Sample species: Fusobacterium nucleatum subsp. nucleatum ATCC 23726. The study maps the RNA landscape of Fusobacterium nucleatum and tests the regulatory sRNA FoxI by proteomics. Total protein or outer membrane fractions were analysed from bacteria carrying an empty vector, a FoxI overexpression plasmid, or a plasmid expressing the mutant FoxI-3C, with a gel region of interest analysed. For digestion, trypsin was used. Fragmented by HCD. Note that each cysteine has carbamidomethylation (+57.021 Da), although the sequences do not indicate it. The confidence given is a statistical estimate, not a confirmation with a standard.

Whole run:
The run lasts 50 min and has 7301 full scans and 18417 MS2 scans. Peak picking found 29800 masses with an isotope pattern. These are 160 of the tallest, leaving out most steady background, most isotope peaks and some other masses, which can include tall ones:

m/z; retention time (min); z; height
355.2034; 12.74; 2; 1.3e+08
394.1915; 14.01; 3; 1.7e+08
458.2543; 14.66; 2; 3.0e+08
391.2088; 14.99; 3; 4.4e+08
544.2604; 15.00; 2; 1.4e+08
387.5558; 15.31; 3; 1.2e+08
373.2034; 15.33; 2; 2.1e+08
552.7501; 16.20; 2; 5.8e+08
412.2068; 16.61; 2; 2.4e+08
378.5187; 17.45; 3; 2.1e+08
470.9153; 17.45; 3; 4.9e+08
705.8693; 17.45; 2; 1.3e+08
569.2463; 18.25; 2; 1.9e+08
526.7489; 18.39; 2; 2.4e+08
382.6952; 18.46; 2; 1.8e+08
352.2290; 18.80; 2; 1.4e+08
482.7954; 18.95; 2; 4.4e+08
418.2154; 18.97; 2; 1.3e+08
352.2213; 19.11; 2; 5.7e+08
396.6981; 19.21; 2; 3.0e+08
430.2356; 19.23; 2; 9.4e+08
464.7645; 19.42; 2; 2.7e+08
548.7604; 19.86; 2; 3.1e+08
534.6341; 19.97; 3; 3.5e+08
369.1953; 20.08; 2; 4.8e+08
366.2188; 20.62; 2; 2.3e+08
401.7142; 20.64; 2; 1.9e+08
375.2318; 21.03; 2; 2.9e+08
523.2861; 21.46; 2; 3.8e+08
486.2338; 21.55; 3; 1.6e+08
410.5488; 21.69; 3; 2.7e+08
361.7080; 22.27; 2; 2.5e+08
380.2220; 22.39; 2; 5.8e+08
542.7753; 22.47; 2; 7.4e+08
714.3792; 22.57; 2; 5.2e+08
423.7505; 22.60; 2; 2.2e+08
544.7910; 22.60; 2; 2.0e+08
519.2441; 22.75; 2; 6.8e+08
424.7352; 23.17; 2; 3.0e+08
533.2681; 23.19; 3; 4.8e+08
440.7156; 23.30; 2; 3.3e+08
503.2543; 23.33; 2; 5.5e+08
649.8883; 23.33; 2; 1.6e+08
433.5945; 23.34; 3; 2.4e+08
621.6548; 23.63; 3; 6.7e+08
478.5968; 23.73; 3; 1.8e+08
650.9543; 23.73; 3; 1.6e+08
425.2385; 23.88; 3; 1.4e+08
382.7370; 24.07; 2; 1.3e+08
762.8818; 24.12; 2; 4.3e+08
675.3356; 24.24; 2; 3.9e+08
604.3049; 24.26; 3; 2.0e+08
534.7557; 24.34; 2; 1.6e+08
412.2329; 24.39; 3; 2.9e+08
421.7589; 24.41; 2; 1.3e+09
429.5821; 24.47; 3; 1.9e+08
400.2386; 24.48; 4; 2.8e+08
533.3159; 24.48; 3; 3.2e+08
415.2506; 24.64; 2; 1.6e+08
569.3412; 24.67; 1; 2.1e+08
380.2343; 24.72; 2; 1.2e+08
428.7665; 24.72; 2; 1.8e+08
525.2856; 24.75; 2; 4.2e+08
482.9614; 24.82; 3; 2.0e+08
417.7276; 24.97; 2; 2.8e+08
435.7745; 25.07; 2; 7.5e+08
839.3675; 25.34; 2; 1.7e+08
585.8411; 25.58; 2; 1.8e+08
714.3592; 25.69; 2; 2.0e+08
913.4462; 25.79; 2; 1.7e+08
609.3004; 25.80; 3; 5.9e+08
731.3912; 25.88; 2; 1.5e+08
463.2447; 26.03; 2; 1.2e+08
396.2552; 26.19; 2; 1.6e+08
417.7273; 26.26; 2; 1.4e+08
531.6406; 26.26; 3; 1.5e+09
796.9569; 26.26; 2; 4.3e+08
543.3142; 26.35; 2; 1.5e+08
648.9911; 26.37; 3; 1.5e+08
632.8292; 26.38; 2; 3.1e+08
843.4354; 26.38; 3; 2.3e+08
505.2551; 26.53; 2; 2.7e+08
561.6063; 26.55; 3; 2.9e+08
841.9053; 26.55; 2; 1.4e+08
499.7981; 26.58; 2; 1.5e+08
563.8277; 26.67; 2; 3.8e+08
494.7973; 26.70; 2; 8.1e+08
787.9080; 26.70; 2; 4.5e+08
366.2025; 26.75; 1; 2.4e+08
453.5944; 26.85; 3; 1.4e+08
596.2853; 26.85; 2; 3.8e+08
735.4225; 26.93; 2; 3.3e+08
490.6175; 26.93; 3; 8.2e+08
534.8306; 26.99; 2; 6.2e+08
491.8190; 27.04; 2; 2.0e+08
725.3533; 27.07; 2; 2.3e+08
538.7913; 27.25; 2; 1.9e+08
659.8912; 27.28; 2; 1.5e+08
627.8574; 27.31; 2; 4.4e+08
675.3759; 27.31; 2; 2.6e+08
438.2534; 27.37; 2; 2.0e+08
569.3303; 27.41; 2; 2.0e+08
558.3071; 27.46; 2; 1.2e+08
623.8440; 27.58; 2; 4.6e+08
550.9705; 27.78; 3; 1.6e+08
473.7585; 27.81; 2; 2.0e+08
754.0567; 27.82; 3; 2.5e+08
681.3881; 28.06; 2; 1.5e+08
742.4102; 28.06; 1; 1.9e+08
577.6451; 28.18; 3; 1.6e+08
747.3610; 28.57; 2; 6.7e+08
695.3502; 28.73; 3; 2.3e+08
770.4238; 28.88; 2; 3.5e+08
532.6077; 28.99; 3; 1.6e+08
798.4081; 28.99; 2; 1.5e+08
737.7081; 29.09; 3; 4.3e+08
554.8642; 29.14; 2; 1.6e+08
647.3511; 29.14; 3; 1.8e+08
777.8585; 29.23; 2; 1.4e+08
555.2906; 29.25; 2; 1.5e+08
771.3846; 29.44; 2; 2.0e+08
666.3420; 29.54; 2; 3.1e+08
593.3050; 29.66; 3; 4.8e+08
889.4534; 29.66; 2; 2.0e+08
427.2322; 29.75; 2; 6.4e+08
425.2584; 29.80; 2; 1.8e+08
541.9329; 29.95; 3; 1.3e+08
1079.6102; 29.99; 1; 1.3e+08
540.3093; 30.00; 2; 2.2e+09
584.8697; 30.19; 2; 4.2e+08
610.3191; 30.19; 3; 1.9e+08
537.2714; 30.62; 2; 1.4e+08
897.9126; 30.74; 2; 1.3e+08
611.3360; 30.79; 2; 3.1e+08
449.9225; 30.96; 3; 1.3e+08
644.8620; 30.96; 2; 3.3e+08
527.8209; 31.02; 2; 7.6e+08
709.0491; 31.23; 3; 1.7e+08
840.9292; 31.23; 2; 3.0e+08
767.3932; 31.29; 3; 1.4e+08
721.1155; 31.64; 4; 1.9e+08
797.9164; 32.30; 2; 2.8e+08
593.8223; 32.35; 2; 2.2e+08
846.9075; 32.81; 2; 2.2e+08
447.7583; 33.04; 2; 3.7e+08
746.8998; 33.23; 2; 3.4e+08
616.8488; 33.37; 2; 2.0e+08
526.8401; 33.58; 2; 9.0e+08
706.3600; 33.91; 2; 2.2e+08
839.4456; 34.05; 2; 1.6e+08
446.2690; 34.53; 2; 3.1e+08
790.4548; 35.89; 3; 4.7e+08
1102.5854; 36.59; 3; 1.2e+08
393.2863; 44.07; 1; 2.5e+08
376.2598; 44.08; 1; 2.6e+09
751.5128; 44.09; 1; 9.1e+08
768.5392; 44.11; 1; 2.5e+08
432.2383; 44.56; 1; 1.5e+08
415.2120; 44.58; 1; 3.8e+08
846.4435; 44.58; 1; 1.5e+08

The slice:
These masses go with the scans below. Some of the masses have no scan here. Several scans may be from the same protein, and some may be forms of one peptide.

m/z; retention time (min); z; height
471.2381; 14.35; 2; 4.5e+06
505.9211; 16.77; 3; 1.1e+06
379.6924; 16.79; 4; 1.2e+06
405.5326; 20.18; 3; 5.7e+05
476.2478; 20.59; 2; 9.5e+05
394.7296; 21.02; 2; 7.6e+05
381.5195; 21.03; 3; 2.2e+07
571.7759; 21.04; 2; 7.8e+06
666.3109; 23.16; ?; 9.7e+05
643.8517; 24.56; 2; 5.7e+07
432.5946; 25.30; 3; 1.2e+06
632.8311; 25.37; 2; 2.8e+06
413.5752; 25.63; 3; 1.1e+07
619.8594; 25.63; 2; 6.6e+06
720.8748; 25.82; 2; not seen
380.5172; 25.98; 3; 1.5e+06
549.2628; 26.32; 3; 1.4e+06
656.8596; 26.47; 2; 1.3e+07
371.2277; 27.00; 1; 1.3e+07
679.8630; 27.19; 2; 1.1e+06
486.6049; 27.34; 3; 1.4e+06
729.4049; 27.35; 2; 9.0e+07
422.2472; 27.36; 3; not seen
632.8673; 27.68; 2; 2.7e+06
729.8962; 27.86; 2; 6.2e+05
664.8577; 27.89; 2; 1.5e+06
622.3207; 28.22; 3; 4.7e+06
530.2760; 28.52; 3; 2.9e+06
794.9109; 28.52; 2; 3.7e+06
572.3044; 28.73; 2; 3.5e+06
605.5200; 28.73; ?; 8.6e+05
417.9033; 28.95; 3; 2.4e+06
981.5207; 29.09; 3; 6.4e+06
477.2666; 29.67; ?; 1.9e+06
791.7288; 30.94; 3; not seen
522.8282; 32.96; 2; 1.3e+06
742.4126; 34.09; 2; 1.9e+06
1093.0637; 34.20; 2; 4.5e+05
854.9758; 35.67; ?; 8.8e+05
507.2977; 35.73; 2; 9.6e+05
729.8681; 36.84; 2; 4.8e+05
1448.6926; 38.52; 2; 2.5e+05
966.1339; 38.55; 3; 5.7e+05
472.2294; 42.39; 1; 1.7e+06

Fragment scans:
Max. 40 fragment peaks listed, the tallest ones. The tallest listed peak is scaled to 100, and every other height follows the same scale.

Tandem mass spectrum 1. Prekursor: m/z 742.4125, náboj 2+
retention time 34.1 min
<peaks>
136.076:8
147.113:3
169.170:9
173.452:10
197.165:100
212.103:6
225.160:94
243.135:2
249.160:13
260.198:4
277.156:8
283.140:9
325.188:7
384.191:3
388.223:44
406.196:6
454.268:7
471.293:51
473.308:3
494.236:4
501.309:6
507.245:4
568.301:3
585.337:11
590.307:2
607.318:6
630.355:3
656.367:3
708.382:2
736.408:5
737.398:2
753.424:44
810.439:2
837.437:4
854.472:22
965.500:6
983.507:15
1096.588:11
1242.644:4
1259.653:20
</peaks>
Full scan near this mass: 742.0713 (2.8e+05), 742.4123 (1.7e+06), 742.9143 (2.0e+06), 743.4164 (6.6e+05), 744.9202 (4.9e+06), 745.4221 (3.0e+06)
Ion assignments:
immonium Y 136.076
y1 147.113
a2 197.165
internal NP 212.103
b2 225.160
internal LE 243.135
internal YL-CO 249.160
y2 260.198
internal YL 277.156
internal PAN 283.140
internal PNL 325.188
internal TPAN 384.191
b3 388.223
internal YLE 406.196
y4-NH3 454.268
y4 471.293
internal PANPN 494.236
b4 501.309
internal YLET 507.245
y5-NH3 568.301
y5 585.337
internal PANPNL 607.318
b5 630.355
y6 656.367
y7-NH3 736.408
y7 753.424
b7-H2O 810.439
y8-NH3 837.437
y8 854.472
y9-H2O 965.500
y9 983.507
y10 1096.588
y11-NH3 1242.644
y11 1259.653
Leading candidate: [Delta:H(2)C(2)]-VVYLETPANPNLK
Match confidence: fairly high
Could also be: none in contention
Source protein: L-methionine gamma-lyase (FN1419, Q8RDT4)

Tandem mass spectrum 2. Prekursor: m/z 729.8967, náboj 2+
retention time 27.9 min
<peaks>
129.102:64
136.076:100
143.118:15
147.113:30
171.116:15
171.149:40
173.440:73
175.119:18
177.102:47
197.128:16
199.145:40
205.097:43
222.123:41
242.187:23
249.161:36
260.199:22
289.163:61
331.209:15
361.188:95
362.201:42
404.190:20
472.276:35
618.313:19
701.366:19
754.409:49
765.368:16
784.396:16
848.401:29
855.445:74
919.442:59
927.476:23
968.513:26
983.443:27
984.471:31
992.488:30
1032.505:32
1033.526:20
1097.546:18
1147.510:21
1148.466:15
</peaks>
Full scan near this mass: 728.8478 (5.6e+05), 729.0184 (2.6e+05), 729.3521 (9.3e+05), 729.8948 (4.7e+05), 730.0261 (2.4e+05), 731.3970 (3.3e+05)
Ion assignments:
y1-H2O 129.102
immonium Y 136.076
y1 147.113
a2 171.149
b2 199.145
y2-H2O 242.187
y2 260.199
b3 362.201
y4 472.276
y7 754.409
y8 855.445
Leading candidate: VVYLETPANPN[Deamidated]LK
Match confidence: high
Could also be: none in contention
Source protein: L-methionine gamma-lyase (FN1419, Q8RDT4)

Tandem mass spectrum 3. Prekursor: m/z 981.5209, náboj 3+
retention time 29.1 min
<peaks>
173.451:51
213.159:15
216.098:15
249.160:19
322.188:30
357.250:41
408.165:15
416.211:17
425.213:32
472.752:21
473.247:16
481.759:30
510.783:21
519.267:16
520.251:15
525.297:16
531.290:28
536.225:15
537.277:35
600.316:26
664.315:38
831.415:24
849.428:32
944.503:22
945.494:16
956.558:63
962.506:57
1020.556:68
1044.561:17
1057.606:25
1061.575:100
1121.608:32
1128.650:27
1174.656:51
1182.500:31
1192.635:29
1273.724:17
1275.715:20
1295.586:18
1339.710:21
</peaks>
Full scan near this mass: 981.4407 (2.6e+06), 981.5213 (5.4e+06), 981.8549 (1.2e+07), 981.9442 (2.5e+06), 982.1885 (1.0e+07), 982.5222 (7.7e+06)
Ion assignments:
internal LV 213.159
internal TN 216.098
b3 322.188
y3 357.250
b8-H2O++ 416.211
b8++ 425.213
b9-H2O++ 472.752
b9-NH3++ 473.247
b9++ 481.759
y8++ 510.783
b5-H2O 519.267
b5-NH3 520.251
b10++ 531.290
b5 537.277
internal PYM[Oxidation]QK 664.315
b8-H2O 831.415
b8 849.428
b9-H2O 944.503
b9-NH3 945.494
y8-CH4SO 956.558
b9 962.506
y8 1020.556
b10-NH3 1044.561
y9-CH4SO 1057.606
b10 1061.575
y9 1121.608
b11 1174.656
y10 1192.635
b12 1273.724
y11-CH4SO 1275.715
y11 1339.710
Leading candidate: IAHTNPNTLVIVDNTFATPYM[Oxidation]QKPLK
Match confidence: low
Could also be: LAHTNPNTLVIVDNTFATPYM[Oxidation]QKPLK (low)
These differ only by I and L, which have the same mass.
Source protein: L-methionine gamma-lyase (FN1419, Q8RDT4)

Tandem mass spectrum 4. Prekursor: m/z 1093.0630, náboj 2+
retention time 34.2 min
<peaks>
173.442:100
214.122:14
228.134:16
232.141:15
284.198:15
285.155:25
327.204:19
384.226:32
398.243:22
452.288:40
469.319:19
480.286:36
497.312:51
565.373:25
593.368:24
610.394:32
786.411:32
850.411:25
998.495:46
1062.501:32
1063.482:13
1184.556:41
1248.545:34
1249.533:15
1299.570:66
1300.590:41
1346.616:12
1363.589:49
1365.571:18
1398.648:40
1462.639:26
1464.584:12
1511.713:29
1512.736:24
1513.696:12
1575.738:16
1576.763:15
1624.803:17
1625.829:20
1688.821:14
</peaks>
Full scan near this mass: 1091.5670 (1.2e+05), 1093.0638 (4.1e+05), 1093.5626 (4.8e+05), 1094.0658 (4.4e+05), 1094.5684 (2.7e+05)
Ion assignments:
y2 232.141
b3 284.198
internal GLN 285.155
internal LNV 327.204
internal GLNV 384.226
b4 398.243
b5-NH3 480.286
b5 497.312
b6-NH3 593.368
b6 610.394
y7-CH4SO 786.411
y7 850.411
y9-CH4SO 998.495
y9 1062.501
y11-CH4SO 1184.556
y11 1248.545
y12 1363.589
y13-CH4SO 1398.648
y13 1462.639
y14 1575.738
y15 1688.821
Leading candidate: LGLNVLLVN[Deamidated]GEPDQM[Oxidation]TEIGR
Match confidence: fairly high
Could also be: none in contention
Source protein: N-acetyl sugar amidotransferase (HMPREF0397_1941, D5RFF6)

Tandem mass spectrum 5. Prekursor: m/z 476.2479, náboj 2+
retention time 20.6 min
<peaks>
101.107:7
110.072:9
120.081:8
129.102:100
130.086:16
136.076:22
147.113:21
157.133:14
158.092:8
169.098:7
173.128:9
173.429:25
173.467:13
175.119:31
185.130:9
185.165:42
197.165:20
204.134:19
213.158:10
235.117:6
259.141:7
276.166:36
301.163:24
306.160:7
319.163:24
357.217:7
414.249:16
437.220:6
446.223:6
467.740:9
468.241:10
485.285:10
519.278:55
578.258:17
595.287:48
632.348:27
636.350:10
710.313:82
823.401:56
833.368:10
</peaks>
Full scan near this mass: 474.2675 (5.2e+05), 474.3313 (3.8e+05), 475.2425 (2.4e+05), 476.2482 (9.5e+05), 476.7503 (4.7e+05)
Ion assignments:
a1 101.107
y1-NH3 158.092
y1 175.119
y2-NH3 259.141
y2 276.166
b3 357.217
parent-NH3++ 467.740
parent-NH3++ isotope 468.241
y4-NH3 578.258
y4 595.287
y5 710.313
y6 823.401
Leading candidate: KIDW[Trp->Kynurenin]ETR
Match confidence: fairly high
Could also be: none in contention
Source protein: N-acetyl sugar amidotransferase (HMPREF0397_1941, D5RFF6)

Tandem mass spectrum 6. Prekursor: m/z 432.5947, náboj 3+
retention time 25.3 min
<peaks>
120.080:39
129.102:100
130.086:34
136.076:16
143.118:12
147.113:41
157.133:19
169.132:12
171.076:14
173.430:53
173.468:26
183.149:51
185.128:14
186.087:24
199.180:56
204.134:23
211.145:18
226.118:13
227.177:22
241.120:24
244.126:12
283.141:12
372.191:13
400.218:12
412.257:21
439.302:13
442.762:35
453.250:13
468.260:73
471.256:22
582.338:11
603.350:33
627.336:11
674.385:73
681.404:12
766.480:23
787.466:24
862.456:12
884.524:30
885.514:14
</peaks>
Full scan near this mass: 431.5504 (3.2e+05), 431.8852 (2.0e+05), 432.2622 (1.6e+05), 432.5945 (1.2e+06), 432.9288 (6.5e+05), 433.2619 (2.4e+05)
Ion assignments:
y1-H2O 129.102
y1-NH3 130.086
y1 147.113
a2 199.180
y2 204.134
b2 227.177
internal ANP 283.141
internal AGDK 372.191
internal GDKV 400.218
b4 412.257
y9++ 442.762
y6 603.350
y7 674.385
y8 787.466
y9 884.524
Leading candidate: ILANPLAGDKVGK
Match confidence: high
Could also be: none in contention
Source protein: Phosphoglucosamine mutase (glmM, Q8R6A7)

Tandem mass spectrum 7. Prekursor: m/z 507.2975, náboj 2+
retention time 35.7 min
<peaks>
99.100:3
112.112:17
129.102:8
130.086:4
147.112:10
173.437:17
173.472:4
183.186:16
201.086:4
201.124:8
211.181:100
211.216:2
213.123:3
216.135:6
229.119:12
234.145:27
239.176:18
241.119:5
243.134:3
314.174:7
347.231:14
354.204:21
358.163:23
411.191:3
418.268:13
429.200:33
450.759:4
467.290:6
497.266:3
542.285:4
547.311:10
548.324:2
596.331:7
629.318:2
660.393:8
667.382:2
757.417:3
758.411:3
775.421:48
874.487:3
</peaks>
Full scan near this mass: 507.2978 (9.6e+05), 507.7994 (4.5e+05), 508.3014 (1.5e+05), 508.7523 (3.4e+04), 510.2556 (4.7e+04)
Ion assignments:
a1 112.112
y1-H2O 129.102
y1-NH3 130.086
y1 147.112
internal EA 201.086
y4-NH3++ 201.124
a2 211.181
y2-H2O 216.135
internal DL 229.119
y2 234.145
b2 239.176
internal LE 243.134
internal LEA 314.174
y3 347.231
b3 354.204
internal DLE 358.163
y4 418.268
internal DLEA 429.200
b4 467.290
y5 547.311
b5 596.331
y6 660.393
y7-H2O 757.417
y7 775.421
y8 874.487
Leading candidate: [Delta:H(2)C(2)]-IVDLEALSK
Match confidence: fairly high
Could also be: none in contention
Source protein: L-methionine gamma-lyase (FN1419, Q8RDT4)

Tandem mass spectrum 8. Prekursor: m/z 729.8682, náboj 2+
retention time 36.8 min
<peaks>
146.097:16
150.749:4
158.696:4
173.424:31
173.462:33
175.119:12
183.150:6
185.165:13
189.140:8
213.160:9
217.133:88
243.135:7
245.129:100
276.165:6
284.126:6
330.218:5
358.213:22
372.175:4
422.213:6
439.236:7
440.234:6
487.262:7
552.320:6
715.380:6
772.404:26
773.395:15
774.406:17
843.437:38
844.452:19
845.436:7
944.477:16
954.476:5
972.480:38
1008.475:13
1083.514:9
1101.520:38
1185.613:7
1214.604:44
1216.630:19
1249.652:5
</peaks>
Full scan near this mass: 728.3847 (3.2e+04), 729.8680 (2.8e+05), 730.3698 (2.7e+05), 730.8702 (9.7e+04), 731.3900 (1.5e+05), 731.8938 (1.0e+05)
Ion assignments:
a1 146.097
y1 175.119
a2 217.133
internal LE 243.135
b2 245.129
y2 276.165
a3 330.218
b3 358.213
internal LEE 372.175
y3 439.236
b4 487.262
y4 552.320
y5 715.380
y6 772.404
y7 843.437
y8-H2O 954.476
y8 972.480
y9-H2O 1083.514
y9 1101.520
y10 1214.604
Leading candidate: [Delta:H(2)C(2)]-FALEEAGYIYTR
Match confidence: fairly high
Could also be: none in contention
Source protein: L-methionine gamma-lyase (FN1419, Q8RDT4)

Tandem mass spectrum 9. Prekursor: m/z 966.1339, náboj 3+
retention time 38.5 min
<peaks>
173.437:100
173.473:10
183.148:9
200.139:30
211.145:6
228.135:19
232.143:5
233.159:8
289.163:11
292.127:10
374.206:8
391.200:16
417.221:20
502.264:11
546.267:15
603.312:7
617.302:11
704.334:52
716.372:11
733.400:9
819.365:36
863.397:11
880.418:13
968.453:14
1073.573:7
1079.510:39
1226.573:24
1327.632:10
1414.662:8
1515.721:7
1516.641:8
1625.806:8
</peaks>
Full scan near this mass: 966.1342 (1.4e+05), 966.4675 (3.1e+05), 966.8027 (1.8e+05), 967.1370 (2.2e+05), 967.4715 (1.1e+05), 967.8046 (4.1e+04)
Ion assignments:
internal PI-CO 183.148
a2 200.139
internal PI 211.145
b2 228.135
y2 232.143
y3 289.163
internal PIY 374.206
b3 391.200
y4 417.221
internal PIYQ 502.264
y5 546.267
internal PIYQT 603.312
y6 617.302
y7 704.334
b7-NH3 716.372
b7 733.400
y8 819.365
b8-NH3 863.397
b8 880.418
y10 1079.510
y11 1226.573
y12 1327.632
y13 1414.662
y14 1515.721
Leading candidate: NLYGTLAM[Oxidation]PIYQTSTFIFDSAEQGGR
Match confidence: high
Could also be: none in contention
Source protein: L-methionine gamma-lyase (FN1419, Q8RDT4)

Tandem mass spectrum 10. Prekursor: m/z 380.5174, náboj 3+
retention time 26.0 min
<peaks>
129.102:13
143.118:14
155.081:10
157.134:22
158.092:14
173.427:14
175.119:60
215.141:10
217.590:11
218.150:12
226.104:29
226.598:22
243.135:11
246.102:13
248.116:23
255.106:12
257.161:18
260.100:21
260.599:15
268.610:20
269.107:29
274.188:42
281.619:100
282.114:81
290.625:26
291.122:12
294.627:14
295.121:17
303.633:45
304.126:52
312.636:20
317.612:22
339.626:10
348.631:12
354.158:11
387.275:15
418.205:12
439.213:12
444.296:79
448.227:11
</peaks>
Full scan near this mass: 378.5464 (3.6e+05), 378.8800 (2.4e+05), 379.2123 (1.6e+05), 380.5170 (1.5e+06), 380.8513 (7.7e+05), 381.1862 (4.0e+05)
Ion assignments:
y1-NH3 158.092
y1 175.119
y2-NH3 257.161
y2 274.188
y5-NH3++ 290.625
y3 387.275
y4 444.296
Leading candidate: EAAGITDGLVR, carrying a calcium ion in place of two protons (+37.947 Da) at an undetermined site
Match confidence: low
Could also be: none in contention
Source protein: a variant or close relative of L-methionine gamma-lyase (FN1419, Q8RDT4), if the peptide is right

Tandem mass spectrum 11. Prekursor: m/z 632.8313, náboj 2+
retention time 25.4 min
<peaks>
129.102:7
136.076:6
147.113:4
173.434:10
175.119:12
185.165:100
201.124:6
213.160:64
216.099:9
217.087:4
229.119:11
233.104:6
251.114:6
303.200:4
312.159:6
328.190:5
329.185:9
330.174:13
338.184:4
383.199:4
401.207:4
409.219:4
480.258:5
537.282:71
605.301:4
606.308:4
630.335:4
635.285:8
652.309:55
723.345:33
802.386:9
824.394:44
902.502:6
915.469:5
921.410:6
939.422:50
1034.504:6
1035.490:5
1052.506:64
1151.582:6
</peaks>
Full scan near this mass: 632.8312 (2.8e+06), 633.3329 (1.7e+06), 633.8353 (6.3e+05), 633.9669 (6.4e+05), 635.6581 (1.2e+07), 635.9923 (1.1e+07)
Ion assignments:
immonium Y 136.076
y1 175.119
a2 185.165
internal LD-CO 201.124
b2 213.160
internal LD 229.119
internal VLD 328.190
y2 338.184
internal LDTA 401.207
y3 409.219
y4 480.258
y5 537.282
y6-NH3 635.285
y6 652.309
y7 723.345
y8 824.394
y9-H2O 921.410
y9 939.422
y10-H2O 1034.504
y10 1052.506
y11 1151.582
Leading candidate: IVLDTAN[Deamidated]GAAYR
Match confidence: high
Could also be: none in contention
Source protein: Phosphoglucosamine mutase (glmM, Q8R6A7)

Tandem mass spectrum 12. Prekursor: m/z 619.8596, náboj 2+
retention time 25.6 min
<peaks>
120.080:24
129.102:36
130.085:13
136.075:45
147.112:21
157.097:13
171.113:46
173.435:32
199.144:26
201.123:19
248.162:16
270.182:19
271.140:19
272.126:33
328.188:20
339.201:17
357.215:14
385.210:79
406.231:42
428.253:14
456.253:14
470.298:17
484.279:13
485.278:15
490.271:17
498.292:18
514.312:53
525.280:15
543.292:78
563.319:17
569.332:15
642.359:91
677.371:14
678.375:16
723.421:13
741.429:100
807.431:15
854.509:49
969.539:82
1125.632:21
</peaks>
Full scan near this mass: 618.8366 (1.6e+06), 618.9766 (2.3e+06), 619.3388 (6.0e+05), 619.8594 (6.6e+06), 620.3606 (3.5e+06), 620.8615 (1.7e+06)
Ion assignments:
y1-H2O 129.102
y1-NH3 130.085
y1 147.112
internal GV 157.097
b2 171.113
internal VV 199.144
y2 248.162
b3 270.182
internal GVD 272.126
internal VDI 328.188
a4 357.215
b4 385.210
y4 406.231
a5 470.298
y9++ 485.278
b5 498.292
y5-H2O 525.280
y5 543.292
y11++ 563.319
y6 642.359
y7-H2O 723.421
y7 741.429
y8 854.509
y9 969.539
y11 1125.632
Leading candidate: LGVDIVVHSATK
Match confidence: high
Could also be: none in contention
Source protein: L-methionine gamma-lyase (FN1419, Q8RDT4)

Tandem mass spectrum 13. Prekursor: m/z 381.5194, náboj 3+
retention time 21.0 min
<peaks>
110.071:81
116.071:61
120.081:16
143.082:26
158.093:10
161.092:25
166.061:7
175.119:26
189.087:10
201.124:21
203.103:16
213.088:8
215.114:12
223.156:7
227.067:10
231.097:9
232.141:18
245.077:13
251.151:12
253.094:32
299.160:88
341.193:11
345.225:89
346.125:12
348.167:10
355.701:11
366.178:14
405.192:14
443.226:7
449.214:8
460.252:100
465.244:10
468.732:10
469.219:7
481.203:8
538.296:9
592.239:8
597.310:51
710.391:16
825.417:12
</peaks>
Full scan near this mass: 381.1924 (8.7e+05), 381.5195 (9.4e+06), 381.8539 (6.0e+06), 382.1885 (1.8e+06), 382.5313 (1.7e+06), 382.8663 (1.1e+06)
Ion assignments:
immonium H 110.071
y1-NH3 158.093
a2 161.092
y1 175.119
b2 189.087
internal TE-CO 203.103
internal TE-H2O 213.088
y2-NH3 215.114
internal LH-CO 223.156
internal ED-H2O 227.067
internal TE 231.097
y2 232.141
internal ED 245.077
internal LH 251.151
internal HD 253.094
y5++ 299.160
y3 345.225
internal TED 346.125
y6++ 355.701
internal DLH 366.178
y4-NH3 443.226
y4 460.252
y8-H2O++ 468.732
y8-NH3++ 469.219
internal DLHD 481.203
y5 597.310
y6 710.391
y7 825.417
Leading candidate: STEDLHDLGR
Match confidence: high
Could also be: none in contention
Source protein: N-acetyl sugar amidotransferase (HMPREF0397_1941, D5RFF6)

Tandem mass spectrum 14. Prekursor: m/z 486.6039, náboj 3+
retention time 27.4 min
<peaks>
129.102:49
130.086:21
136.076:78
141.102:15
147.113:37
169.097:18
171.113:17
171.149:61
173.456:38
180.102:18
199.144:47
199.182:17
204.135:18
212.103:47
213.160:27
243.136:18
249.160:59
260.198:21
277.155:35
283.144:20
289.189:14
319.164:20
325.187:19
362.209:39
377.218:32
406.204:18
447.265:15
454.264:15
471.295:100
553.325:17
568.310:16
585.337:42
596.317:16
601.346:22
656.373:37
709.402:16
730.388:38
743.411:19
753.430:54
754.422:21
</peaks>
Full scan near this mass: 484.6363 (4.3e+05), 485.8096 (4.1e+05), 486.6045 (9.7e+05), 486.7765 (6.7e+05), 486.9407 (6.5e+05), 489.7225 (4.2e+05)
Against scan 2, the neutral mass is about 0.99 Da lighter. The peaks in common include that scan's b2, b3, y1 and y2. Moved by the same mass: that scan's y4 to 471.295, y7 to 753.430.
Ion assignments:
y1-H2O 129.102
y1-NH3 130.086
immonium Y 136.076
internal PA-CO 141.102
y1 147.113
internal PA 169.097
a2 171.149
b2 199.144
internal NP 212.103
internal LE 243.136
internal YL-CO 249.160
y2 260.198
internal YL 277.155
internal PAN 283.144
internal PNL 325.187
b3 362.209
y7++ 377.218
y4-NH3 454.264
y4 471.295
y5-NH3 568.310
y5 585.337
y6 656.373
y7 753.430
Leading candidate: VVYLETPANPNLK
Match confidence: high
Could also be: none in contention
Source protein: L-methionine gamma-lyase (FN1419, Q8RDT4)

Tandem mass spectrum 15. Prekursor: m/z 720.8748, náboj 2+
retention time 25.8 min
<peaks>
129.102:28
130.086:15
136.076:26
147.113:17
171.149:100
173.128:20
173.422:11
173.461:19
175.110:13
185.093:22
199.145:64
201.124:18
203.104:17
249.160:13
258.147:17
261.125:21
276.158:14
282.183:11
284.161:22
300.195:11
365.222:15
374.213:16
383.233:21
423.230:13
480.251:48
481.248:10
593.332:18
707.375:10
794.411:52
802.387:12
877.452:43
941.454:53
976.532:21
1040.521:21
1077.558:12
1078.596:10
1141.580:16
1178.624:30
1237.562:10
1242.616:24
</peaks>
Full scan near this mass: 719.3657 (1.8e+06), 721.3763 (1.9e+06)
Ion assignments:
y1-H2O 129.102
y1-NH3 130.086
y1 147.113
a2 171.149
internal VT-CO 173.128
internal TT-CO 175.110
internal TT-H2O 185.093
b2 199.145
internal VT 201.124
internal TT 203.104
y2-H2O 258.147
y2 276.158
b3-H2O 282.183
b3 300.195
b4-H2O 383.233
y3 423.230
y4 480.251
y5 593.332
y6 707.375
y7 794.411
y8-CH4SO 877.452
y8 941.454
y9 1040.521
y10 1141.580
y11-CH4SO 1178.624
y11 1242.616
Leading candidate: VVTTVM[Oxidation]SNIGFEK
Match confidence: high
Could also be: none in contention
Source protein: Phosphoglucosamine mutase (glmM, Q8R6A7)

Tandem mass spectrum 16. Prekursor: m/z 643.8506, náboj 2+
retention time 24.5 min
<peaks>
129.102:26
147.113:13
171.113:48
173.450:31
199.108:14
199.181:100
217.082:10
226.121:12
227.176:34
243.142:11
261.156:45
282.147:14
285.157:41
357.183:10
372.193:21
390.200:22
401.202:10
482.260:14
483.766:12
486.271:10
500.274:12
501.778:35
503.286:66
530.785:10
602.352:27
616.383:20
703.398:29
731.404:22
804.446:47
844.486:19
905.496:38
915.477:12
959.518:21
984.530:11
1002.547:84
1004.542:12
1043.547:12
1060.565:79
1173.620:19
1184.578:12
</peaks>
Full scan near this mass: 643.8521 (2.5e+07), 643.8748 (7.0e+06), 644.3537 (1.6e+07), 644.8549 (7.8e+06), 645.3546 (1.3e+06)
Ion assignments:
y1-H2O 129.102
y1 147.113
b2 171.113
internal PT 199.108
y2 261.156
b3 285.157
y3-H2O 372.193
y3 390.200
internal PTTT 401.202
internal PTTTV 500.274
y9++ 501.778
y4 503.286
y5 602.352
y6 703.398
y7 804.446
y8 905.496
y9-H2O 984.530
y9 1002.547
y11 1173.620
Leading candidate: LGNPTTTVLENK
Match confidence: high
Could also be: none in contention
Source protein: L-methionine gamma-lyase (FN1419, Q8RDT4)
Likely also present: IITDLDLNNKK (2+), giving b2 227.176, y5 616.383, y6 731.404, y7 844.486, y8 959.518, y9 1060.565

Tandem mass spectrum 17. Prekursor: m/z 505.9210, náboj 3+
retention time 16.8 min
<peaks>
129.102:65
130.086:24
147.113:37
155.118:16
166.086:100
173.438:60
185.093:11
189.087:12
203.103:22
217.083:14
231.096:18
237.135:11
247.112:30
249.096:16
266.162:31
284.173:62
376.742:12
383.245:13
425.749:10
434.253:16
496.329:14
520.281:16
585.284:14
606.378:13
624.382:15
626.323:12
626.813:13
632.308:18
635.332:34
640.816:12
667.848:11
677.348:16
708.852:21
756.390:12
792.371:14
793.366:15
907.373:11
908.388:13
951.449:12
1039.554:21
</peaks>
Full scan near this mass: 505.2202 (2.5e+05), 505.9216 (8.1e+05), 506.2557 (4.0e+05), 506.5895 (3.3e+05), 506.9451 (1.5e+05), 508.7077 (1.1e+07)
Ion assignments:
y1-H2O 129.102
y1-NH3 130.086
y1 147.113
b2 247.112
y2-H2O 266.162
y2 284.173
y6++ 376.742
y3 383.245
y7-NH3++ 425.749
y7++ 434.253
y4 496.329
y9++ 520.281
y5 624.382
y11-H2O++ 626.323
y11-NH3++ 626.813
y11++ 635.332
y12++ 708.852
y9 1039.554
Leading candidate: VM[Oxidation]TEGDDKQLVHK
Match confidence: high
Could also be: none in contention
Source protein: Phosphoglucosamine mutase (glmM, Q8R6A7)

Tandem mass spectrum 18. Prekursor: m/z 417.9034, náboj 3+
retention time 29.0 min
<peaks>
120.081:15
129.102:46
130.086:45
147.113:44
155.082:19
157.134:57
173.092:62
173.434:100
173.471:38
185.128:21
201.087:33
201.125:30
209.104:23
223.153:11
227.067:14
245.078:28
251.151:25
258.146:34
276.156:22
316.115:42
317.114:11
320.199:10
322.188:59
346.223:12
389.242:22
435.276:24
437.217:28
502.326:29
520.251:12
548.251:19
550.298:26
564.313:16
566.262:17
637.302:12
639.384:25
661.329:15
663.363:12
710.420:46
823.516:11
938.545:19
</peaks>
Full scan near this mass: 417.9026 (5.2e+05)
Ion assignments:
y1-H2O 129.102
y1-NH3 130.086
y1 147.113
a2 157.134
b2 185.128
y2-H2O 258.146
y2 276.156
internal AED 316.115
y5++ 320.199
internal IAH 322.188
y3 389.242
internal IAHL 435.276
internal DIAH 437.217
y4 502.326
y5 639.384
y6 710.420
y7 823.516
y8 938.545
Leading candidate: LAEDIAHLIEK
Match confidence: high
Could also be: none in contention
Source protein: Phosphoglucosamine mutase (glmM, Q8R6A7)

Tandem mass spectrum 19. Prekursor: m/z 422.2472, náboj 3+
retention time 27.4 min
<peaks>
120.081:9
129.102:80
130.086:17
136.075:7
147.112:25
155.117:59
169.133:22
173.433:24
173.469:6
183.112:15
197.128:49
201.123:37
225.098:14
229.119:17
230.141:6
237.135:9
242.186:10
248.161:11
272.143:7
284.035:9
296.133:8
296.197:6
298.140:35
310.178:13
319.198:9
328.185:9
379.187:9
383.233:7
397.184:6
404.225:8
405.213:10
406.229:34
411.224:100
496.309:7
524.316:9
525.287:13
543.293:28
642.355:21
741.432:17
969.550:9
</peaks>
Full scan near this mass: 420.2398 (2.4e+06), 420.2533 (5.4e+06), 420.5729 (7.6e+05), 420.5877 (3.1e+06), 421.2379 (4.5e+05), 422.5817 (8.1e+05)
Compared with scan 12, this peptide measures about 26.02 Da heavier. Recurring here: scan 12's y1, y2, y4, y5, y6, y7 and y9. Moved by the same mass: that scan's b2 to 197.128, b3 to 296.197, b4 to 411.224, b5 to 524.316.
Ion assignments:
y1-H2O 129.102
y1-NH3 130.086
y1 147.112
a2 169.133
b2 197.128
internal DI-CO 201.123
internal HS 225.098
internal DI 229.119
internal VH 237.135
y2 248.161
y5++ 272.143
internal HSA 296.133
b3 296.197
y3 319.198
internal VDI 328.185
internal HSAT 397.184
y4 406.229
b4 411.224
b5 524.316
y5-H2O 525.287
y5 543.293
y6 642.355
y7 741.432
y9 969.550
Leading candidate: [Delta:H(2)C(2)]-LGVDIVVHSATK
Match confidence: fairly high
Could also be: none in contention
Source protein: L-methionine gamma-lyase (FN1419, Q8RDT4)

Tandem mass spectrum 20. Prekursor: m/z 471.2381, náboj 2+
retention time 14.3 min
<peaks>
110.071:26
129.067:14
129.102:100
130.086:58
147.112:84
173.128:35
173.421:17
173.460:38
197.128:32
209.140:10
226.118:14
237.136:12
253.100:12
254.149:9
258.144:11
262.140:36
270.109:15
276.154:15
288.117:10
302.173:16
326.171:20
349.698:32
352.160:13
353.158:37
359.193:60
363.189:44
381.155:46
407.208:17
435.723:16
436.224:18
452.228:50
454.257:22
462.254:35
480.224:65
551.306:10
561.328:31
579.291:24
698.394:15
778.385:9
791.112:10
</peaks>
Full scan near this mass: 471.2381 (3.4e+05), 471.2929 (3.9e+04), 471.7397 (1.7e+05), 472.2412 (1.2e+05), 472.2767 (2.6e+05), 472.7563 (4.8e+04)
Ion assignments:
immonium H 110.071
b2 129.067
y1-H2O 129.102
y1-NH3 130.086
y1 147.112
internal HV-CO 209.140
internal HV 237.136
y2 262.140
y6++ 349.698
a4 353.158
y3 363.189
b4 381.155
y7++ 407.208
y8++ 435.723
a5 452.228
y4 462.254
b5 480.224
y5 561.328
b6 579.291
y6 698.394
Leading candidate: AGDHVVTDK
Match confidence: high
Could also be: none in contention
Source protein: L-methionine gamma-lyase (FN1419, Q8RDT4)

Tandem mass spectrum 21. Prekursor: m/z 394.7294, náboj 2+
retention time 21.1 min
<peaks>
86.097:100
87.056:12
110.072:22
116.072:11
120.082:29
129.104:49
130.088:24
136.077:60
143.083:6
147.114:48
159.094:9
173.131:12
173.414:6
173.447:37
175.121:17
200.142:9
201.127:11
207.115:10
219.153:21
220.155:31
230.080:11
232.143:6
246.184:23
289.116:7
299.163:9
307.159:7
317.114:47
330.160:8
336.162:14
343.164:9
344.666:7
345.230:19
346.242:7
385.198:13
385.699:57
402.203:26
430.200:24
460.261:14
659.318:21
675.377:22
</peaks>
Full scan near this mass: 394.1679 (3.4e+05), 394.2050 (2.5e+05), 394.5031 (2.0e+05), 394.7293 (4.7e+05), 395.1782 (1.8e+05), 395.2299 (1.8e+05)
Ion assignments:
immonium L/I 86.097
immonium N 87.056
y1-H2O 129.104
y1-NH3 130.088
y1 147.114
a2 173.131
b2 201.127
y2 246.184
internal SDN 317.114
internal DNI 343.164
a4 402.203
b4 430.200
y6 675.377
Leading candidate: ISDNIVK
Match confidence: fairly high
Could also be: none in contention
Source protein: Isoleucine--tRNA ligase (ileS, Q8RH47)

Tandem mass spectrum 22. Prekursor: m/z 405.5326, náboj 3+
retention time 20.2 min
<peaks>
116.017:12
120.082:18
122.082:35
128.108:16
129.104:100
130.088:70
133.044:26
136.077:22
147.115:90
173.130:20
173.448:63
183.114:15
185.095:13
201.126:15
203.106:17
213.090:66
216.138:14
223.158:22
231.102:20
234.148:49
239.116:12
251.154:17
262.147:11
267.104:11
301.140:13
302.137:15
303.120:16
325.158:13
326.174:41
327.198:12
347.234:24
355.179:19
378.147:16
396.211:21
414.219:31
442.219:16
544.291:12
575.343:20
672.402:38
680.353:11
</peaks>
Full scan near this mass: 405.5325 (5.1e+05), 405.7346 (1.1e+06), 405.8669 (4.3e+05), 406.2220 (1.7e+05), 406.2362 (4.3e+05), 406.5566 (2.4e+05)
Ion assignments:
y1-H2O 129.104
y1-NH3 130.088
a1 133.044
y1 147.115
y2-H2O 216.138
y2 234.148
internal PDI 326.174
y3 347.234
b7++ 378.147
y5 575.343
y6 672.402
Leading candidate: CGSTHPDILSK
Match confidence: fairly high
Could also be: none in contention
Source protein: Phosphoglucosamine mutase (glmM, Q8R6A7)

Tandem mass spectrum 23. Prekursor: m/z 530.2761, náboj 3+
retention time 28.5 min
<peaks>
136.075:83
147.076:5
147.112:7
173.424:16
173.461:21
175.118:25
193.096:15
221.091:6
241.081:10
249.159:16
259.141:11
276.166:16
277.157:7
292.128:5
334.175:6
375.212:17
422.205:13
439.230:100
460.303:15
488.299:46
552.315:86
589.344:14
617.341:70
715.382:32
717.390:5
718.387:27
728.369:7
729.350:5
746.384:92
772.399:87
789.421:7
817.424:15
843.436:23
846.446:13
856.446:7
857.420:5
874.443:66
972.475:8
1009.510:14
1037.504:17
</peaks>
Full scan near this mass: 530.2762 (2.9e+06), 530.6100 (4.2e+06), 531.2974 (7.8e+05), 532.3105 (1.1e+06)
Against scan 8, this peptide measures about 130.08 Da heavier. Recurring here: that scan's y1, y2, y3, y4, y5, y6, y7 and y8. Shifted by that mass: that scan's b2 to 375.212 (b3 here), b3 to 488.299 (b4 here), b4 to 617.341 (b5 here).
Ion assignments:
immonium Y 136.075
y1 175.118
internal GY-CO 193.096
internal GY 221.091
internal YI-CO 249.159
y2-NH3 259.141
y2 276.166
internal YI 277.157
internal AGY 292.128
internal GYI 334.175
b3 375.212
y3-NH3 422.205
y3 439.230
a4 460.303
b4 488.299
y4 552.315
a5 589.344
b5 617.341
y5 715.382
a6 718.387
b6-H2O 728.369
b6-NH3 729.350
b6 746.384
y6 772.399
a7 789.421
b7 817.424
y7 843.436
a8 846.446
b8-NH3 857.420
b8 874.443
y8 972.475
a9 1009.510
b9 1037.504
Leading candidate: RFALEEAGYIYTR
Match confidence: high
Could also be: none in contention
Source protein: L-methionine gamma-lyase (FN1419, Q8RDT4)

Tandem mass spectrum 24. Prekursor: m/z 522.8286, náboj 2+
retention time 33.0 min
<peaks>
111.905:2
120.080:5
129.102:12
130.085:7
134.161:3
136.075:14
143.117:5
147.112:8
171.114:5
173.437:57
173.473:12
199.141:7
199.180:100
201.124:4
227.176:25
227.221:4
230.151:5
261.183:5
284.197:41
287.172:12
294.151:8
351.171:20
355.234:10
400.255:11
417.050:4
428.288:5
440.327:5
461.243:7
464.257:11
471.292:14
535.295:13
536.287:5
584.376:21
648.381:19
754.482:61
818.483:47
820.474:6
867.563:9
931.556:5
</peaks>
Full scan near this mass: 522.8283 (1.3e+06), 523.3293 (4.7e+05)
Ion assignments:
y1-H2O 129.102
y1-NH3 130.085
internal IG-CO 143.117
y1 147.112
internal IG 171.114
a2 199.180
b2 227.176
y2-CH4SO 230.151
b3 284.197
y3-CH4SO 287.172
y2 294.151
y3 351.171
internal GILA 355.234
y4-CH4SO 400.255
y4 464.257
y5-CH4SO 471.292
y5 535.295
y6-CH4SO 584.376
y6 648.381
y8-CH4SO 754.482
y8 818.483
y9 931.556
Leading candidate: IIGILALGM[Oxidation]K
Match confidence: high
Could also be: none in contention
Source protein: Phosphoglucosamine mutase (glmM, Q8R6A7)

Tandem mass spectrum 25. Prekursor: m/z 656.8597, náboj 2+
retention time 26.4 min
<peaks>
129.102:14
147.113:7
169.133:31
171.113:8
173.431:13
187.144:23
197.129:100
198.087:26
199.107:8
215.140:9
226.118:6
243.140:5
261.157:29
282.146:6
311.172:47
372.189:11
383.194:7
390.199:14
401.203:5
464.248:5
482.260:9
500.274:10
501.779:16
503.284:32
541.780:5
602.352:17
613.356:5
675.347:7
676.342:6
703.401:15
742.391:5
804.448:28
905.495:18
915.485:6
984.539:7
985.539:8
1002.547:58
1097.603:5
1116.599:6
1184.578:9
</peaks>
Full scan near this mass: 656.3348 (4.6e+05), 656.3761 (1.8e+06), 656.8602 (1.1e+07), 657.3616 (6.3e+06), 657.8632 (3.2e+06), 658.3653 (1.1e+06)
Relative to scan 16, this peptide measures about 26.02 Da heavier. The peaks in common include that scan's y3, y4, y5, y6, y7, y8, y9 and y9++. Moved by the same mass: scan 16's b2 to 197.129, b3 to 311.172.
Ion assignments:
y1-H2O 129.102
y1 147.113
a2 169.133
internal PT-CO 171.113
b2 197.129
internal PT 199.107
y2 261.157
b3 311.172
y3-H2O 372.189
y3 390.199
internal PTTT 401.203
internal PTTTV 500.274
y9++ 501.779
y4 503.284
y5 602.352
internal PTTTVL 613.356
y6 703.401
y7 804.448
y8 905.495
y9-H2O 984.539
y9-H2O isotope 985.539
y9 1002.547
y10 1116.599
Leading candidate: [Delta:H(2)C(2)]-LGNPTTTVLENK
Match confidence: fairly high
Could also be: none in contention
Source protein: L-methionine gamma-lyase (FN1419, Q8RDT4)

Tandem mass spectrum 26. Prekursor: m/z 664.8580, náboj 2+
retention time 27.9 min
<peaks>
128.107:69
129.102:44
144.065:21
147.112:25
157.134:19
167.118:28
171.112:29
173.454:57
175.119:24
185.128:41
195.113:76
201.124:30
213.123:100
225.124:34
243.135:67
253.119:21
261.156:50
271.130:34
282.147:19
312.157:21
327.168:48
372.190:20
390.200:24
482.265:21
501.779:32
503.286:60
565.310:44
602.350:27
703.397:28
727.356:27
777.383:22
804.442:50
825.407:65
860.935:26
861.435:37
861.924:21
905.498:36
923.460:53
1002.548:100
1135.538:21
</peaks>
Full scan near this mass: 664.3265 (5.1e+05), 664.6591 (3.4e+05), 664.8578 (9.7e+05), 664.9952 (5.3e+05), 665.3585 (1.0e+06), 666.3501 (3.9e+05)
Relative to scan 16, the neutral mass is about 42.01 Da heavier. Recurring here: that scan's y3, y4, y5, y6, y7, y8, y9 and y9++. Moved by the same mass: that scan's b2 to 213.123, b3 to 327.168.
Ion assignments:
a1 128.107
y1-H2O 129.102
y1 147.112
a2 185.128
b2-H2O 195.113
internal TV 201.124
b2 213.123
internal LE-H2O 225.124
internal LE 243.135
y2 261.156
b3 327.168
y3-H2O 372.190
y3 390.200
y9++ 501.779
y4 503.286
y5 602.350
y6 703.397
b7 727.356
y7 804.442
y8 905.498
y9 1002.548
Leading candidate: [Acetyl]-LGNPTTTVLENK
Match confidence: fairly high
Could also be: none in contention
Source protein: L-methionine gamma-lyase (FN1419, Q8RDT4)

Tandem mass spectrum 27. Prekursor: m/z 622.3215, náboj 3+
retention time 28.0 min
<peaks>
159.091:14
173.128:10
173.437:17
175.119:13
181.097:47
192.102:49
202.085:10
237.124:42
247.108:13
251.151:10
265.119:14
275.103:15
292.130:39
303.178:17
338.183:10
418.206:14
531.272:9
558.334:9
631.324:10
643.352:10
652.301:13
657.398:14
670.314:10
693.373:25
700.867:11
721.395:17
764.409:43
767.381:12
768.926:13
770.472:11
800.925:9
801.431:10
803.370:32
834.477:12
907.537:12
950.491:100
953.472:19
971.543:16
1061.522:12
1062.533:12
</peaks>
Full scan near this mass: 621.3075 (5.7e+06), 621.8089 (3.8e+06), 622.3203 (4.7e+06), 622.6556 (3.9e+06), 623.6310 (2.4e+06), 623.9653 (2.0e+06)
Ion assignments:
a2 237.124
b2-H2O 247.108
b2 265.119
y11++ 643.352
y6-CH4SO 657.398
y12++ 700.867
y6 721.395
y14-CH4SO++ 768.926
y14++ 800.925
y14++ isotope 801.431
y7 834.477
y8-CH4SO 907.537
y8 971.543
Leading candidate: YTSLDSNLHIVSQM[Oxidation]LK
Match confidence: fairly high
Could also be: none in contention
Source protein: N-acetyl sugar amidotransferase (HMPREF0397_1941, D5RFF6)

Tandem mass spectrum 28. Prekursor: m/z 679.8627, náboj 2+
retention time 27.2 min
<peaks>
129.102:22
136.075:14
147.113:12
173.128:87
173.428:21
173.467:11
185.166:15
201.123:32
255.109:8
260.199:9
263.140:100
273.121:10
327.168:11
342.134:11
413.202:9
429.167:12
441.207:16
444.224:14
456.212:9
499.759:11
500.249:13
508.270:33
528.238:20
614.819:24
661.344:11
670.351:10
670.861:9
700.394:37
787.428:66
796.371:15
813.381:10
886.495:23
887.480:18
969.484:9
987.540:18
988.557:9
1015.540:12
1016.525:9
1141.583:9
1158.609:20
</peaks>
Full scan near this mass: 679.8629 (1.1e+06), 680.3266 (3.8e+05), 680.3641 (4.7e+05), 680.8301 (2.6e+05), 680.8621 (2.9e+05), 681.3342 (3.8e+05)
Ion assignments:
y1-H2O 129.102
y1 147.113
a2 173.128
b2 201.123
internal GNT-H2O 255.109
y2 260.199
internal GNT 273.121
internal PED 342.134
internal SPED 429.167
b5-NH3 456.212
parent-H2O++ 670.861
y6 700.394
y7 787.428
y8 886.495
y9 987.540
y11-NH3 1141.583
y11 1158.609
Leading candidate: SLGNTVSPEDVIK
Match confidence: high
Could also be: none in contention
Source protein: Isoleucine--tRNA ligase (ileS, Q8RH47)

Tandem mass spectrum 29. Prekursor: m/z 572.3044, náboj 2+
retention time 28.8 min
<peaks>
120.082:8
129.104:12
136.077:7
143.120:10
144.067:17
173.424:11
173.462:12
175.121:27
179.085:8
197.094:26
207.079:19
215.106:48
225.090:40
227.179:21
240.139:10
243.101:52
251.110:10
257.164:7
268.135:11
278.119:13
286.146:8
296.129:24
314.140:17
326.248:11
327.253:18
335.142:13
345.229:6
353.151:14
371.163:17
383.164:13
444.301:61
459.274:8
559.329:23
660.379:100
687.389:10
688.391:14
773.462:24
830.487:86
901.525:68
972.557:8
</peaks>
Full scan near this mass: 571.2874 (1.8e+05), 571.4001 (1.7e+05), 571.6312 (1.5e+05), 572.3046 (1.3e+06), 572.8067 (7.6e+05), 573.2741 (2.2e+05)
Ion assignments:
a1 144.067
y1 175.121
a2 215.106
b2-H2O 225.090
b2 243.101
y2-NH3 257.164
a3 286.146
b3-H2O 296.129
b3 314.140
b4-H2O 353.151
b4 371.163
y4 444.301
y5 559.329
y6 660.379
y7 773.462
y8 830.487
y9 901.525
y10 972.557
Leading candidate: [Acetyl]-EAAGITDGLVR
Match confidence: medium
Could also be: none in contention
Source protein: a variant or close relative of L-methionine gamma-lyase (FN1419, Q8RDT4), if the peptide is right

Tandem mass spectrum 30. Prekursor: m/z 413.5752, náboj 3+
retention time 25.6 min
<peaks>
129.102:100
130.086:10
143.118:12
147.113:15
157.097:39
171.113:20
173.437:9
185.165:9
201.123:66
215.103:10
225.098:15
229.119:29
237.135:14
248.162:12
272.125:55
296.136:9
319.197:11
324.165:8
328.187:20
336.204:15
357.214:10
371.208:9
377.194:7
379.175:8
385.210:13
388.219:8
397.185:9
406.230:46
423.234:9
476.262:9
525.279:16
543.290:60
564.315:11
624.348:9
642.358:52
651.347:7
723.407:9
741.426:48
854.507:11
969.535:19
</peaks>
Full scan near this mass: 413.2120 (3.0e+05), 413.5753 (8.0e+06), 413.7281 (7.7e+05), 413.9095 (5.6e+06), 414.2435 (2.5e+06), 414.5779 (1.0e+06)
The same neutral mass as scan 12, in a different charge state and at about the same time. Shared peaks include that scan's y1, y2, y4, y5, y6, y7, y8 and y9.
Ion assignments:
y1-H2O 129.102
y1-NH3 130.086
a2 143.118
y1 147.113
internal GV 157.097
b2 171.113
internal DI-CO 201.123
internal VD 215.103
internal HS 225.098
internal DI 229.119
internal VH 237.135
y2 248.162
internal GVD 272.125
internal HSA 296.136
y3 319.197
internal VHS 324.165
internal VDI 328.187
internal VVH 336.204
a4 357.214
b4 385.210
y4-H2O 388.219
internal HSAT 397.185
y4 406.230
internal VVHS 423.234
y9-H2O++ 476.262
y5-H2O 525.279
y5 543.290
y6-H2O 624.348
y6 642.358
y7-H2O 723.407
y7 741.426
y8 854.507
y9 969.535
Leading candidate: LGVDIVVHSATK
Match confidence: high
Could also be: none in contention
Source protein: L-methionine gamma-lyase (FN1419, Q8RDT4)

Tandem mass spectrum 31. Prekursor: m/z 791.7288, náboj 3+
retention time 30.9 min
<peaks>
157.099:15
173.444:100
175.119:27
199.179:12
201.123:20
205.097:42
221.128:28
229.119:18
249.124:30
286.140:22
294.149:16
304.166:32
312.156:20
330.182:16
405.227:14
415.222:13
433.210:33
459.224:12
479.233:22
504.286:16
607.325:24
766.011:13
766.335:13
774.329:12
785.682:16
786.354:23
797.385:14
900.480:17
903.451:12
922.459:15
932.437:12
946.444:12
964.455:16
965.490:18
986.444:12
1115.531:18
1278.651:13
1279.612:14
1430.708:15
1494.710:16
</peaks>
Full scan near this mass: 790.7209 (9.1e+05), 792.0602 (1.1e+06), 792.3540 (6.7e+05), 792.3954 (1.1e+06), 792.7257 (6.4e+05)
Ion assignments:
b2 205.097
internal GVE 286.140
y2 294.149
b3 304.166
b4 433.210
y4 479.233
y5 607.325
y14++ 797.385
y8-CH4SO 900.480
y11 1278.651
y13-CH4SO 1430.708
y13 1494.710
Leading candidate: FGVEVTFVDTSNLEEVKNAM[Oxidation]K
Match confidence: fairly high
Could also be: none in contention
Source protein: L-methionine gamma-lyase (FN1419, Q8RDT4)

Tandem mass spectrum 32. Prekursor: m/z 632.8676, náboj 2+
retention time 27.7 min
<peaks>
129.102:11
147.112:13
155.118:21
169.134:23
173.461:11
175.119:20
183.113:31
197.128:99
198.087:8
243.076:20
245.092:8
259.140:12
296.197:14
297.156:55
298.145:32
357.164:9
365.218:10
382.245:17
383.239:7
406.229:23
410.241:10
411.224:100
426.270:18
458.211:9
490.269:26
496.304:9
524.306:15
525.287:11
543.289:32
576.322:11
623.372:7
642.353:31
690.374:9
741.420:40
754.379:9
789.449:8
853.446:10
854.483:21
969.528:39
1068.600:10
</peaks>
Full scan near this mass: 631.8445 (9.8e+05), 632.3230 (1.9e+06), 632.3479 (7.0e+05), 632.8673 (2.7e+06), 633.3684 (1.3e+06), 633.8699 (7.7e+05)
The same neutral mass as scan 19, in a different charge state and at about the same time. The peaks in common include that scan's b4, b5, y1, y4, y5, y6, y7 and y9.
Ion assignments:
y1-H2O 129.102
y1 147.112
a2 169.134
b2 197.128
b3 296.197
y4 406.229
b4 411.224
b5 524.306
y5-H2O 525.287
y5 543.289
b6 623.372
y6 642.353
y7 741.420
y9 969.528
y10 1068.600
Leading candidate: [Delta:H(2)C(2)]-LGVDIVVHSATK
Match confidence: medium
Could also be: none in contention
Source protein: L-methionine gamma-lyase (FN1419, Q8RDT4), if the peptide is right

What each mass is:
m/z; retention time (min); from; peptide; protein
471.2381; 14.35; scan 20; AGDHVVTDK; FN1419
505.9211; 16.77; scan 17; VM[Oxidation]TEGDDKQLVHK; glmM
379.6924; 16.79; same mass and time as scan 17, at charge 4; VM[Oxidation]TEGDDKQLVHK; glmM
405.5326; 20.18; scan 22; CGSTHPDILSK; glmM
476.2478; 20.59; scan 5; KIDW[Trp->Kynurenin]ETR; N-acetyl sugar amidotransferase (D5RFF6)
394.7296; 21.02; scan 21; ISDNIVK; ileS
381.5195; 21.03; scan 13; STEDLHDLGR; N-acetyl sugar amidotransferase (D5RFF6)
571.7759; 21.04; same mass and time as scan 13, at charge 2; STEDLHDLGR; N-acetyl sugar amidotransferase (D5RFF6)
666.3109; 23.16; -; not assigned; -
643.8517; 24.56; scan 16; LGNPTTTVLENK; FN1419
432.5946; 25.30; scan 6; ILANPLAGDKVGK; glmM
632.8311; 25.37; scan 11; IVLDTAN[Deamidated]GAAYR; glmM
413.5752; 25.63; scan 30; LGVDIVVHSATK; FN1419
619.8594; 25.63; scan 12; LGVDIVVHSATK; FN1419
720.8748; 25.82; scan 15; VVTTVM[Oxidation]SNIGFEK; glmM
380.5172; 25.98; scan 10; EAAGITDGLVR, carrying a calcium ion in place of two protons (+37.947 Da) at an undetermined site (only a guess); a variant or close relative of FN1419, if the peptide is right
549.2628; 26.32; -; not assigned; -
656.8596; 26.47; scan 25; [Delta:H(2)C(2)]-LGNPTTTVLENK; FN1419
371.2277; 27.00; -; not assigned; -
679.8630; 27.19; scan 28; SLGNTVSPEDVIK; ileS
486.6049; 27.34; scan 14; VVYLETPANPNLK; FN1419
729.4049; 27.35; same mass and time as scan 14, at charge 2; VVYLETPANPNLK; FN1419
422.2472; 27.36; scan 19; [Delta:H(2)C(2)]-LGVDIVVHSATK; FN1419
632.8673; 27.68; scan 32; [Delta:H(2)C(2)]-LGVDIVVHSATK (uncertain); FN1419, if the peptide is right
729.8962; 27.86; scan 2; VVYLETPANPN[Deamidated]LK; FN1419
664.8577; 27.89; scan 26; [Acetyl]-LGNPTTTVLENK; FN1419
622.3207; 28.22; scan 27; YTSLDSNLHIVSQM[Oxidation]LK; N-acetyl sugar amidotransferase (D5RFF6)
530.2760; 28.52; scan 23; RFALEEAGYIYTR; FN1419
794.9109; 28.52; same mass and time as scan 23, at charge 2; RFALEEAGYIYTR; FN1419
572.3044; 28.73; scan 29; [Acetyl]-EAAGITDGLVR (uncertain); a variant or close relative of FN1419, if the peptide is right
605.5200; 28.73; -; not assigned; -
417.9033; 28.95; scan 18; LAEDIAHLIEK; glmM
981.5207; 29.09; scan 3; IAHTNPNTLVIVDNTFATPYM[Oxidation]QKPLK (I or L uncertain); FN1419
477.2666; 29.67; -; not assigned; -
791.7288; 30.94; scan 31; FGVEVTFVDTSNLEEVKNAM[Oxidation]K; FN1419
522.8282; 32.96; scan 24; IIGILALGM[Oxidation]K; glmM
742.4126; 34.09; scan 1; [Delta:H(2)C(2)]-VVYLETPANPNLK; FN1419
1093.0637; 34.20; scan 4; LGLNVLLVN[Deamidated]GEPDQM[Oxidation]TEIGR; N-acetyl sugar amidotransferase (D5RFF6)
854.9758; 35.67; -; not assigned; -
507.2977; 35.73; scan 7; [Delta:H(2)C(2)]-IVDLEALSK; FN1419
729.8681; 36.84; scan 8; [Delta:H(2)C(2)]-FALEEAGYIYTR; FN1419
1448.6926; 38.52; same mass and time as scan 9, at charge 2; NLYGTLAM[Oxidation]PIYQTSTFIFDSAEQGGR; FN1419
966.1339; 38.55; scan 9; NLYGTLAM[Oxidation]PIYQTSTFIFDSAEQGGR; FN1419
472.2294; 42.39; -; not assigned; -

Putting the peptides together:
- Scans 1, 2, 3, 7, 8, 9, 12, 14, 16, 19, 20, 23, 25, 26, 30 and 31: 10 peptides of L-methionine gamma-lyase (FN1419, Q8RDT4). These scans cover residues 20-70, 100-108, 125-145 and 150-209 of its 395 residues. Scans 10, 29 and 32 may belong here too.
- Scans 4, 5, 13 and 27: 4 peptides of N-acetyl sugar amidotransferase (HMPREF0397_1941, D5RFF6). These scans cover residues 35-41, 83-102, 259-268 and 272-287 of its 374 residues.
- Scans 6, 11, 15, 17, 18, 22 and 24: 7 peptides of Phosphoglucosamine mutase (glmM, Q8R6A7). These scans cover residues 140-152, 180-191, 220-230, 265-274, 284-296 and 426-449 of its 452 residues.
- Scans 21 and 28: 2 peptides of Isoleucine--tRNA ligase (ileS, Q8RH47). These scans cover residues 610-622 and 644-650 of its 933 residues.